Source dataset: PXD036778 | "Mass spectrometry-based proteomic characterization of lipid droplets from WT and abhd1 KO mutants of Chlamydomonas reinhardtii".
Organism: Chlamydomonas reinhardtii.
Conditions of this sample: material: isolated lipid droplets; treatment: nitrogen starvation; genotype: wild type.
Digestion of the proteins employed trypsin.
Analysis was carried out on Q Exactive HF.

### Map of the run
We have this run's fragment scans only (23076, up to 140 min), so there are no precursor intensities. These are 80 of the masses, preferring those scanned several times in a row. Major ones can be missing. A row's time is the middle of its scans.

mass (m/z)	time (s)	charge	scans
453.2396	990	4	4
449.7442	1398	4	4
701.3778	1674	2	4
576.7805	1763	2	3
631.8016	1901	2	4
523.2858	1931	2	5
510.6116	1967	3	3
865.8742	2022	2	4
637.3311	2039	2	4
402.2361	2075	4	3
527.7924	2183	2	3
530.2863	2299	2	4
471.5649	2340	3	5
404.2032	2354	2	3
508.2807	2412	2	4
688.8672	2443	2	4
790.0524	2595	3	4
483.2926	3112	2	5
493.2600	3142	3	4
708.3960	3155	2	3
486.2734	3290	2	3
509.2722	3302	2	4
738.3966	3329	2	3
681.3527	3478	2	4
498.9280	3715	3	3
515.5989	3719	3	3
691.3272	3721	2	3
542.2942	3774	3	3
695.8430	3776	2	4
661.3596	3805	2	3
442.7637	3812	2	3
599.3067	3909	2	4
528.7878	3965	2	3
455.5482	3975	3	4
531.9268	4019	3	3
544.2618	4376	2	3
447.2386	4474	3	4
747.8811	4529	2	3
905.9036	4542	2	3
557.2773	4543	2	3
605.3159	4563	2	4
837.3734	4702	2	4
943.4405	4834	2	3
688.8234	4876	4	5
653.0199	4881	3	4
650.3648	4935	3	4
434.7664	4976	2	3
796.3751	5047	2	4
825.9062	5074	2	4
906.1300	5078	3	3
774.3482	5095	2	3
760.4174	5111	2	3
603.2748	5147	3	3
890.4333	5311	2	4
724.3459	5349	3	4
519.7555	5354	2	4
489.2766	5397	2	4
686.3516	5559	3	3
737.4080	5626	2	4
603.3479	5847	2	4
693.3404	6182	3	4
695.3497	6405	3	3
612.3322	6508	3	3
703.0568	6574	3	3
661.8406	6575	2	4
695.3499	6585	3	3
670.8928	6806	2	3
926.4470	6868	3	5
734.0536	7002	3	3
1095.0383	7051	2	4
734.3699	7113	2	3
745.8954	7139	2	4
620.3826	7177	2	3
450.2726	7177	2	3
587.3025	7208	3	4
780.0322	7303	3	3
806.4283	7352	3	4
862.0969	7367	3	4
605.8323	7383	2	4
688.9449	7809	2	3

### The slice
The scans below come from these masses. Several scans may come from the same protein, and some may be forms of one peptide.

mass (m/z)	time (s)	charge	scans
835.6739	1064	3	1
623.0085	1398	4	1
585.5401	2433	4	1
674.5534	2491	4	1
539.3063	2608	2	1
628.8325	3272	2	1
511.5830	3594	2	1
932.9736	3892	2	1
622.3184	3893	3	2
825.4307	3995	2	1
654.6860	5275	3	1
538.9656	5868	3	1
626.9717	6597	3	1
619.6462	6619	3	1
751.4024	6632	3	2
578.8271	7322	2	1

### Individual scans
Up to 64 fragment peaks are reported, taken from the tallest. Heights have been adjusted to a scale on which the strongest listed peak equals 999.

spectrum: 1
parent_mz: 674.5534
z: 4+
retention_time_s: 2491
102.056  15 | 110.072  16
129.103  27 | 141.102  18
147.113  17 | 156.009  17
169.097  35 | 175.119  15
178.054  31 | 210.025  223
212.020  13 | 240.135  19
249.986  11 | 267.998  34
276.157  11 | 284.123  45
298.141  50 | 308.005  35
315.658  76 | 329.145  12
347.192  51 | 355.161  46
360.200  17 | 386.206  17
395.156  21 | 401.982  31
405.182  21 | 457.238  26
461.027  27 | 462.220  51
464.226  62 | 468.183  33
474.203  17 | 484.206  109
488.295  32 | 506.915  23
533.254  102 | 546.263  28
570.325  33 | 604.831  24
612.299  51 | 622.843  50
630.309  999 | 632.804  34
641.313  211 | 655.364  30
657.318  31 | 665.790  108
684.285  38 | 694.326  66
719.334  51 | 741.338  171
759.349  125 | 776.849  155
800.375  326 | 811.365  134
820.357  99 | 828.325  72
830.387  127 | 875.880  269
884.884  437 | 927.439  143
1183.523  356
Peptide call: KQEAIDDLGDSGHADSEPAEPADAEK
Confidence: firm, 99%
Fragment assignments: 630.309 -> y6 | 884.884 -> b17^2+ | 800.375 -> b7 | 875.880 -> b17-18^2+ | 741.338 -> y7-18 | 776.849 -> b15^2+ | 927.439 -> y9 | 811.365 -> b16-18^2+ | 830.387 -> y8 | 759.349 -> y7 | 484.206 -> int(PADAE) | 533.254 -> y5 | 820.357 -> b16^2+ | 315.658 -> y6^2+ | 464.226 -> y9^2+ | 347.192 -> y3 | 719.334 -> b14^2+ | 612.299 -> y6-18 | 462.220 -> y4 | 298.141 -> int(EPA) | 355.161 -> int(PADA) | 284.123 -> int(PAD) | 169.097 -> int(PA) | 570.325 -> b5 | 129.103 -> y1-18 | 457.238 -> b4 | 240.135 -> b2-17 | 141.102 -> int(PA-28) | 147.113 -> y1 | 386.206 -> b3 | 110.072 -> H immonium | 102.056 -> E immonium | 329.145 -> int(QEA) | 276.157 -> y2

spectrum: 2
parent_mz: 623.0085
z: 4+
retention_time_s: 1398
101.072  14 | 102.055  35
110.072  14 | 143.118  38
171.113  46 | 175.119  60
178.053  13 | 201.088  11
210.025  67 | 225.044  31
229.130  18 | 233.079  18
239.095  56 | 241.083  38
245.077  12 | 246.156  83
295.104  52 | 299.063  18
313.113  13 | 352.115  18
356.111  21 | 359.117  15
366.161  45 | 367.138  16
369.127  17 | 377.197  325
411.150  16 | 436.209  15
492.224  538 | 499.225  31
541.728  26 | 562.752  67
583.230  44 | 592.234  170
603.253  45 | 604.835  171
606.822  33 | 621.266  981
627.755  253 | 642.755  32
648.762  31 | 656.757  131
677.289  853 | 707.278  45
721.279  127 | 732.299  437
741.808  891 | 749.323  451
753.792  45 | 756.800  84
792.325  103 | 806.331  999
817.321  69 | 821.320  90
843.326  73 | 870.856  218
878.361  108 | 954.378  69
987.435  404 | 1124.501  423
Peptide call: VAESAEREDHGGDEEEQEDMAR
Confidence: firm, 99%
Fragment assignments: 806.331 -> b15^2+ | 621.266 -> y5 | 741.808 -> b14^2+ | 677.289 -> b13^2+ | 492.224 -> y4 | 749.323 -> y6 | 732.299 -> y6-17 | 1124.501 -> b10 | 987.435 -> b9 | 377.197 -> y3 | 870.856 -> b16^2+ | 878.361 -> y7 | 246.156 -> y2 | 562.752 -> b10^2+ | 175.119 -> y1 | 171.113 -> b2 | 603.253 -> y5-18 | 366.161 -> y6-18^2+ | 143.118 -> a2 | 102.055 -> E immonium | 229.130 -> y2-17 | 367.138 -> int(DHGG) | 359.117 -> int(GGDE) | 110.072 -> H immonium | 101.072 -> Q immonium | 245.077 -> int(ED) | 201.088 -> int(AE)

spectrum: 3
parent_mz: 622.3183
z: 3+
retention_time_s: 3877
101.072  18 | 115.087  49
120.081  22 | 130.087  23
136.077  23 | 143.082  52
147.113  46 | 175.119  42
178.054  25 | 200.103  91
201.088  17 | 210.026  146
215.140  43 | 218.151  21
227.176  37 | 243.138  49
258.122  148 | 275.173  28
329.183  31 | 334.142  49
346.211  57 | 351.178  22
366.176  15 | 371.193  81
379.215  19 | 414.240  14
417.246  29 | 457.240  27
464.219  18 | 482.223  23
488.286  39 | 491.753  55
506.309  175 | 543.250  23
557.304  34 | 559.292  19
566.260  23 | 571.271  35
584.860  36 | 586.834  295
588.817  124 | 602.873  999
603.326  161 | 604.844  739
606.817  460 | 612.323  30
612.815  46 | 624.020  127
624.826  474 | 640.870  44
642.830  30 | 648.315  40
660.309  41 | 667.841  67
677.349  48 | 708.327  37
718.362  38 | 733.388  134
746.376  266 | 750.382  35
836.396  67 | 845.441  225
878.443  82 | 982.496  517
Peptide call: AAGAELEQLHVEEAAAQK
Confidence: firm, 99%
Fragment assignments: 982.496 -> y9 | 746.376 -> y7 | 845.441 -> y8 | 603.326 -> y11-18^2+ | 733.388 -> y13^2+ | 200.103 -> b3 | 371.193 -> int(LEQ) | 667.841 -> y12-18^2+ | 346.211 -> y3 | 491.753 -> y9^2+ | 143.082 -> b2 | 115.087 -> a2 | 147.113 -> y1 | 488.286 -> y5 | 329.183 -> y3-17 | 612.323 -> y11^2+ | 417.246 -> y4 | 275.173 -> y2 | 130.087 -> y1-17 | 101.072 -> Q immonium | 366.176 -> int(HVE)

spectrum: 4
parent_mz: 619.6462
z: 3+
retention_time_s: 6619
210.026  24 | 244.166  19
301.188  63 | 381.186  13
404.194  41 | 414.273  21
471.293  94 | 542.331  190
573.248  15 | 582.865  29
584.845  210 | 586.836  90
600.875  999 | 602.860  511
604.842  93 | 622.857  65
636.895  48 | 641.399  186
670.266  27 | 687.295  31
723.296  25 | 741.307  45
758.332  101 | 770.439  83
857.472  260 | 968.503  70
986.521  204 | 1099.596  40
Peptide call: VGDATENALESEVAGLGPK
Confidence: firm, 99%
Fragment assignments: 857.472 -> y9 | 986.521 -> y10 | 542.331 -> y6 | 641.399 -> y7 | 758.332 -> b8 | 471.293 -> y5 | 770.439 -> y8 | 968.503 -> y10-18 | 301.188 -> y3 | 741.307 -> b8-17 | 1099.596 -> y11 | 687.295 -> b7 | 670.266 -> b7-17 | 414.273 -> y4 | 244.166 -> y2 | 573.248 -> b6

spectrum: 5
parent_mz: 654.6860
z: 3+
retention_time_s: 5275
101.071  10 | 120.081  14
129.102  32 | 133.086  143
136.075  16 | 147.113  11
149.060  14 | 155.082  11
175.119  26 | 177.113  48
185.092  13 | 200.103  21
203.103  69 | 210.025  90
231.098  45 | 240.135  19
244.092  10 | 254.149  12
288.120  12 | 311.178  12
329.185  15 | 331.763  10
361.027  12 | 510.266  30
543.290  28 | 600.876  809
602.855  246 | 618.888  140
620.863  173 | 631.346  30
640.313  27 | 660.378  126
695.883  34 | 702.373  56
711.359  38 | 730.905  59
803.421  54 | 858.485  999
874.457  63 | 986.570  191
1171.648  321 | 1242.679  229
Peptide call: TEGTIAFAGQKPTPQFLR
Confidence: firm, 99%
Fragment assignments: 858.485 -> y7 | 1171.648 -> y10 | 1242.679 -> y11 | 986.570 -> y8 | 660.378 -> y5 | 203.103 -> a2 | 730.905 -> y13^2+ | 231.098 -> b2 | 175.119 -> y1 | 120.081 -> F immonium | 288.120 -> b3 | 101.071 -> Q immonium

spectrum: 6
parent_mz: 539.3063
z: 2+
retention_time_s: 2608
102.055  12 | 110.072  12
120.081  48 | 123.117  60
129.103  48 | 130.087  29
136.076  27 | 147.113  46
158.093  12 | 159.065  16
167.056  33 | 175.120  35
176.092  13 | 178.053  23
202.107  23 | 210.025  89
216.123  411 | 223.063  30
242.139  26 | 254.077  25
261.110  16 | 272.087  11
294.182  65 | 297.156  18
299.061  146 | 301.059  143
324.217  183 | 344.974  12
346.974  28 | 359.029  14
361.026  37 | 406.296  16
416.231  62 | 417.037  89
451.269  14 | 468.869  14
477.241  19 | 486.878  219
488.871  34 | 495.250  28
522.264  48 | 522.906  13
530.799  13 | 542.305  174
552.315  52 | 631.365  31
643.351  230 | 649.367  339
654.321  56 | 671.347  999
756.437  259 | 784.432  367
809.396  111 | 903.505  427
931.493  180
Peptide call: RLTGNELFK
Confidence: good, 95%
Fragment assignments: 671.347 -> b6 | 903.505 -> a8 | 784.432 -> b7 | 756.437 -> a7 | 643.351 -> a6 | 931.493 -> b8 | 542.305 -> b5 | 294.182 -> y2 | 654.321 -> b6-17 | 129.103 -> y1-18 | 120.081 -> F immonium | 147.113 -> y1 | 130.087 -> y1-17 | 102.055 -> E immonium

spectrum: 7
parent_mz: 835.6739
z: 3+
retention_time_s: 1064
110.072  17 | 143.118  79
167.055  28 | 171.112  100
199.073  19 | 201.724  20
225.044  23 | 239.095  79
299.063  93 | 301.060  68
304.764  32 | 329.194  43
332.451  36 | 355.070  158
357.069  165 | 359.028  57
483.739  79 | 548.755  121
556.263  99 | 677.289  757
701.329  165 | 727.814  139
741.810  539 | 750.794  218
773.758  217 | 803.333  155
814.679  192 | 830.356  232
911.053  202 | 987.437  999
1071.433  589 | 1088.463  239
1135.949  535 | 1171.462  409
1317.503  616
Compared with scan 2, this peptide measures about 15.99 Da heavier. Shared peaks include scan 2's b2, b9, b13^2+ and b14^2+.
Peptide call: VAESAEREDHGGDEEEQEDM(+15.99)AR
Confidence: tentative, 60%
Fragment assignments: 987.437 -> b9 | 677.289 -> b13^2+ | 741.810 -> b14^2+ | 750.794 -> y13-18^2+ | 171.112 -> b2 | 143.118 -> a2 | 329.194 -> y3-64 | 110.072 -> H immonium

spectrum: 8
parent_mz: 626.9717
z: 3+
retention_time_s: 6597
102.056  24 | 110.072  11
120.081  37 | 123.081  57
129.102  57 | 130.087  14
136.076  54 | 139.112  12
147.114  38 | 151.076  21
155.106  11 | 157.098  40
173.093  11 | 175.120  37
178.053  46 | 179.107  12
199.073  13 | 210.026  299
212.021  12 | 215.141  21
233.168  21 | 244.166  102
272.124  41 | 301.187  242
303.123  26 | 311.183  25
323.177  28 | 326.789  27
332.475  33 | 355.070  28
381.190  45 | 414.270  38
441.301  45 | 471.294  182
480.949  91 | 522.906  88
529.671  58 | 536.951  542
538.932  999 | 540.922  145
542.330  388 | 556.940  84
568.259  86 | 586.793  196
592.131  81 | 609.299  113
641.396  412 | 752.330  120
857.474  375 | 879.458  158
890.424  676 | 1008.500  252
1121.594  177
Compared with scan 4, this peptide measures about 21.98 Da heavier. Recurring here: scan 4's y2, y3, y4, y5, y6, y7 and y9. Moved by the same mass: that scan's y10 to 1008.500, y11 to 1121.594.
Peptide call: VGDATENALESEVAGLGPK with a sodium ion in place of a proton (+21.982 Da); the site is not settled
Confidence: good, 90%
Fragment assignments: 890.424 -> y18^2+ | 641.396 -> y7 | 542.330 -> y6 | 857.474 -> y9 | 1008.500 -> y10 | 301.187 -> y3 | 471.294 -> y5 | 1121.594 -> y11 | 244.166 -> y2 | 129.102 -> a2 | 272.124 -> b3 | 157.098 -> b2 | 414.270 -> y4 | 147.114 -> y1 | 102.056 -> E immonium | 130.087 -> y1-17 | 173.093 -> int(AT)

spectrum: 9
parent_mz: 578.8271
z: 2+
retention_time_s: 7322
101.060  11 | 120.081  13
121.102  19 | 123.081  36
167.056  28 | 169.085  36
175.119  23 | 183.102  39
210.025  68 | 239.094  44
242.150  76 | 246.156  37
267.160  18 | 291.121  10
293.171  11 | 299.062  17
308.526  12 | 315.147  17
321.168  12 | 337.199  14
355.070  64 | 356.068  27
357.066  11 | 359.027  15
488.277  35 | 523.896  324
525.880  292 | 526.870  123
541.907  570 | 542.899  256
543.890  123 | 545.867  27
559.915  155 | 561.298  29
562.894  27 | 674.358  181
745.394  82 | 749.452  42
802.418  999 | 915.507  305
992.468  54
Peptide call: AGLLGAWIEAR
Confidence: firm, 99%
Fragment assignments: 802.418 -> y7 | 915.507 -> y8 | 674.358 -> y5 | 745.394 -> y6 | 242.150 -> b3 | 246.156 -> y2 | 488.277 -> y4 | 175.119 -> y1 | 315.147 -> int(GAW)

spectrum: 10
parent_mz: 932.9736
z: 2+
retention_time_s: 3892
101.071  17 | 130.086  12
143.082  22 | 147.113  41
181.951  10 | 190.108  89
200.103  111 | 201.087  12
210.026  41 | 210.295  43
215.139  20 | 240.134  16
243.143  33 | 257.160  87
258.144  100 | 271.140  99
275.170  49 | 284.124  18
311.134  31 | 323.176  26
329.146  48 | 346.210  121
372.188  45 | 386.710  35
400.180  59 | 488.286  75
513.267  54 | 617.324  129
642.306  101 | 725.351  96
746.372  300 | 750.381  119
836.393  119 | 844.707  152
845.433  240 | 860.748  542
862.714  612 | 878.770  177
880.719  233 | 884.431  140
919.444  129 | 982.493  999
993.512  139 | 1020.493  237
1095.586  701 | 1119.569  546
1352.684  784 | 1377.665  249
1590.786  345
The same neutral mass as scan 3, at another charge and at about the same time. The peaks in common include scan 3's b3, y1, y2, y3, y5, y7, y8 and y9.
Peptide call: AAGAELEQLHVEEAAAQK
Confidence: firm, 99%
Fragment assignments: 982.493 -> y9 | 1352.684 -> y12 | 1095.586 -> y10 | 1119.569 -> b11 | 1590.786 -> b16 | 746.372 -> y7 | 1377.665 -> b13 | 845.433 -> y8 | 1020.493 -> b10 | 617.324 -> y6 | 346.210 -> y3 | 200.103 -> b3 | 642.306 -> b7 | 258.144 -> y2-17 | 271.140 -> b4 | 257.160 -> y2-18 | 488.286 -> y5 | 400.180 -> b5 | 513.267 -> b6 | 275.170 -> y2 | 329.146 -> int(AGAE) | 372.188 -> a5 | 147.113 -> y1 | 243.143 -> a4 | 143.082 -> b2 | 101.071 -> Q immonium | 201.087 -> int(AE) | 130.086 -> y1-17

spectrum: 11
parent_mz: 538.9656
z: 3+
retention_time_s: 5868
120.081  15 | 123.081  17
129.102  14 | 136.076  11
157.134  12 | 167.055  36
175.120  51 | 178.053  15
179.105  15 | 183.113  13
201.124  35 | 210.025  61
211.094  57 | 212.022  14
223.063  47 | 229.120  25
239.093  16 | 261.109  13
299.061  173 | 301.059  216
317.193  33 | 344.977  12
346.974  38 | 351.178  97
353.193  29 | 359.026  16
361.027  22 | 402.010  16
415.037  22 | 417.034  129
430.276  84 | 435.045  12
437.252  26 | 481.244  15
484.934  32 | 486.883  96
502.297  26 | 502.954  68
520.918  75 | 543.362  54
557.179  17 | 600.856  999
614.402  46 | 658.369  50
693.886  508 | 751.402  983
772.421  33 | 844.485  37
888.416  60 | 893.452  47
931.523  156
Peptide call: IDADLRSTEALLAAR
Confidence: firm, 99%
Fragment assignments: 600.856 -> y11^2+ | 751.402 -> y14^2+ | 693.886 -> y13^2+ | 931.523 -> y9 | 430.276 -> y4 | 543.362 -> y5 | 175.120 -> y1 | 658.369 -> y12^2+ | 614.402 -> y6 | 844.485 -> y8 | 201.124 -> a2 | 317.193 -> y3 | 229.120 -> b2

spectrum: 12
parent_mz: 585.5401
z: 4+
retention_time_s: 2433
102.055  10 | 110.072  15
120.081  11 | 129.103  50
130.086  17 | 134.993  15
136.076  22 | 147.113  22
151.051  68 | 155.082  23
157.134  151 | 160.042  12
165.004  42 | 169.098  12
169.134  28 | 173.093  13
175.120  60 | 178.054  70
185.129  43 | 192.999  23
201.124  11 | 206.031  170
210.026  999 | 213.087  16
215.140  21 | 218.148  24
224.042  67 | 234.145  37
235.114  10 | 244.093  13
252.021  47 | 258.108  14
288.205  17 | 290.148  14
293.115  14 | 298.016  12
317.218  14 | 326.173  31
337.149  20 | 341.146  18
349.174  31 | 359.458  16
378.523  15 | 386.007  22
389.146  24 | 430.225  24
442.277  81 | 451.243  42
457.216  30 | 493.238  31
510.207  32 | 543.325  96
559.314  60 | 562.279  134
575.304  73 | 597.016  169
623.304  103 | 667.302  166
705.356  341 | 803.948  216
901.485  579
Peptide call: AIATEEHDNKQAEPVMEQVAK with an M+1 precursor
Confidence: good, 90%
Fragment assignments: 901.485 -> y8 | 705.356 -> y6 | 157.134 -> a2 | 129.103 -> y1-18 | 185.129 -> b2 | 451.243 -> y8^2+ | 326.173 -> int(EPV) | 389.146 -> int(MEQ) | 218.148 -> y2 | 147.113 -> y1 | 130.086 -> y1-17 | 110.072 -> H immonium | 317.218 -> y3 | 201.124 -> y2-17 | 102.055 -> E immonium

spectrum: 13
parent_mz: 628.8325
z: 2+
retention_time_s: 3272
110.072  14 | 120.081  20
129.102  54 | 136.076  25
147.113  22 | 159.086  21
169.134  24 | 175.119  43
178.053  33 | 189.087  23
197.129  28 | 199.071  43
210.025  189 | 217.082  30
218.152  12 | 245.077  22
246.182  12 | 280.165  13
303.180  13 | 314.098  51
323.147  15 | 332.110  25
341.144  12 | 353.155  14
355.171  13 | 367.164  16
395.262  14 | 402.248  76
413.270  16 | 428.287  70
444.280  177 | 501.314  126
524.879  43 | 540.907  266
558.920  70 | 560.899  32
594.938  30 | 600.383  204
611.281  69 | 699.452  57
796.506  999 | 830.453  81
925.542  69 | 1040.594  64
Peptide call: DTDEPVVVVAGR
Confidence: good, 90%
Fragment assignments: 796.506 -> y8 | 600.383 -> y6 | 501.314 -> y5 | 402.248 -> y4 | 925.542 -> y9 | 699.452 -> y7 | 314.098 -> b3-18 | 175.119 -> y1 | 199.071 -> b2-18 | 217.082 -> b2 | 197.129 -> int(PV) | 332.110 -> b3 | 169.134 -> int(PV-28) | 189.087 -> a2 | 245.077 -> int(DE) | 303.180 -> y3

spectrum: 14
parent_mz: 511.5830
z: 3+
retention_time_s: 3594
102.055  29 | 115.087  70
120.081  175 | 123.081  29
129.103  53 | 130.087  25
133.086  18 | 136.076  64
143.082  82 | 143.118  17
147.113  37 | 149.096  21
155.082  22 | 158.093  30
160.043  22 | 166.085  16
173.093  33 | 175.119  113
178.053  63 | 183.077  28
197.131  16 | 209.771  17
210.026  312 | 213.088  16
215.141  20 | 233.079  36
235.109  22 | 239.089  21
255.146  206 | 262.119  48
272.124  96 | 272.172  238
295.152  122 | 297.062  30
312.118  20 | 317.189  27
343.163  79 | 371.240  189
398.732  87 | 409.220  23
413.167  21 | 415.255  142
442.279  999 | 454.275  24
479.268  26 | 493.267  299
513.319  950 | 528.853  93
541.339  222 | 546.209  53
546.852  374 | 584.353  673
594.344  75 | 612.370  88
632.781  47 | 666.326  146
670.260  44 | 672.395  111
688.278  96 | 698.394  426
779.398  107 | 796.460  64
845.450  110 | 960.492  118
Peptide call: AAEAETDFNAAAVPR
Confidence: firm, 99%
Fragment assignments: 442.279 -> y4 | 513.319 -> y5 | 584.353 -> y6 | 698.394 -> y7 | 272.172 -> y2 | 255.146 -> y2-17 | 371.240 -> y3 | 120.081 -> F immonium | 960.492 -> y9 | 175.119 -> y1 | 688.278 -> b7 | 272.124 -> b3 | 143.082 -> b2 | 343.163 -> b4 | 115.087 -> a2 | 262.119 -> int(FN) | 158.093 -> y1-17 | 102.055 -> E immonium | 197.131 -> int(VP)

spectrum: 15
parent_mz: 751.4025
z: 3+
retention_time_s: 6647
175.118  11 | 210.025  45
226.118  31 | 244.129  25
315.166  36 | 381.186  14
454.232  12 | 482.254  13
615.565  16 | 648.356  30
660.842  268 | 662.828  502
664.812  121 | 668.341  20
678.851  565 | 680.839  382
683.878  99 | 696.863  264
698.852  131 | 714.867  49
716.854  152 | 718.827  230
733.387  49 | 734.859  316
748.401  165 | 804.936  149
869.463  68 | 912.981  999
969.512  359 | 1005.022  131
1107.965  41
Peptide call: ATAAISELEAAGVAQALPGARER
Confidence: good, 90%
Fragment assignments: 912.981 -> y18^2+ | 969.512 -> y19^2+ | 748.401 -> y15^2+ | 804.936 -> y16^2+ | 683.878 -> y14^2+ | 869.463 -> y17^2+ | 315.166 -> b4 | 226.118 -> b3-18 | 648.356 -> y13^2+ | 244.129 -> b3 | 668.341 -> y6-17 | 175.118 -> y1

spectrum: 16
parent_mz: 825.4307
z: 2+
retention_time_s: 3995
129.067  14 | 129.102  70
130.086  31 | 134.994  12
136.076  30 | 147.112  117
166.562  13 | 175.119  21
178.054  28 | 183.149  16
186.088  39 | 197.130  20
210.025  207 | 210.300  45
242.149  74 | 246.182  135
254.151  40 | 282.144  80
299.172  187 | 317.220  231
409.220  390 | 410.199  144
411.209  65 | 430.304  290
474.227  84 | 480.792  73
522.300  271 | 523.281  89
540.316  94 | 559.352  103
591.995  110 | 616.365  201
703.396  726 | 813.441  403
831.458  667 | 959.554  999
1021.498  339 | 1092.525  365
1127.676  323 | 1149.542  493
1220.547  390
Peptide call: QGIQLC(+47.98)KQSGELAVK
Confidence: good, 90%
Fragment assignments: 959.554 -> y9 | 703.396 -> y7 | 831.458 -> y8 | 813.441 -> y8-18 | 409.220 -> b4-18 | 1220.547 -> b11 | 1092.525 -> y10-18 | 430.304 -> y4 | 522.300 -> b5-18 | 317.220 -> y3 | 616.365 -> y6 | 299.172 -> b3 | 410.199 -> b7^2+ | 246.182 -> y2 | 147.112 -> y1 | 559.352 -> y5 | 540.316 -> b5 | 523.281 -> b5-17 | 474.227 -> b8^2+ | 282.144 -> b3-17 | 242.149 -> int(IQ) | 129.102 -> y1-18 | 186.088 -> b2 | 130.086 -> y1-17

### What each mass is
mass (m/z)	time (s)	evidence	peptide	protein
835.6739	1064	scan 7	VAESAEREDHGGDEEEQEDM(+15.99)AR (uncertain)	SAM domain-containing protein (A0A2K3D937), if the peptide is right
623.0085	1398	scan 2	VAESAEREDHGGDEEEQEDMAR	SAM domain-containing protein (A0A2K3D937)
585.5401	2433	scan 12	AIATEEHDNKQAEPVMEQVAK with an M+1 precursor	peptidylprolyl isomerase (A0A2K3E1B6)
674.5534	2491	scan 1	KQEAIDDLGDSGHADSEPAEPADAEK	peptidylprolyl isomerase (A0A2K3E1B6)
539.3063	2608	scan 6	RLTGNELFK	peptidylprolyl isomerase (A0A2K3E1B6)
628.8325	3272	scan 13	DTDEPVVVVAGR	peptidylprolyl isomerase (A0A2K3E1B6)
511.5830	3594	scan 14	AAEAETDFNAAAVPR	SAM domain-containing protein (A0A2K3D937)
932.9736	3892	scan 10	AAGAELEQLHVEEAAAQK	SAM domain-containing protein (A0A2K3D937)
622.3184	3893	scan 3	AAGAELEQLHVEEAAAQK	SAM domain-containing protein (A0A2K3D937)
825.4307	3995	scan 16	QGIQLC(+47.98)KQSGELAVK	SAM domain-containing protein (A0A2K3D937)
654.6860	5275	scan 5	TEGTIAFAGQKPTPQFLR	ABC transporter domain-containing protein (A0A2K3DIH7)
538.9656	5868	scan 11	IDADLRSTEALLAAR	SAM domain-containing protein (A0A2K3D937)
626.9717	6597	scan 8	VGDATENALESEVAGLGPK plus a sodium ion in place of a proton (+21.982 Da), site not determined	SAM domain-containing protein (A0A2K3D937)
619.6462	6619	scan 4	VGDATENALESEVAGLGPK	SAM domain-containing protein (A0A2K3D937)
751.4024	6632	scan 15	ATAAISELEAAGVAQALPGARER	SAM domain-containing protein (A0A2K3D937)
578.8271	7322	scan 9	AGLLGAWIEAR	SAM domain-containing protein (A0A2K3D937)

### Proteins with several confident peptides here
- Scans 1, 6, 12 and 13: 4 peptides of peptidylprolyl isomerase (CHLRE_02g092250v5, A0A2K3E1B6). These scans cover residues 2-48, 113-124 and 211-219 of its 499 residues.
- Scans 2, 3, 4, 8, 9, 10, 11, 14, 15 and 16: 8 peptides of SAM domain-containing protein (CHLRE_10g419950v5, A0A2K3D937). These scans cover residues 107-143, 195-217, 286-303, 335-353, 427-441, 513-527 and 536-546 of its 576 residues. Scan 7 may belong here too.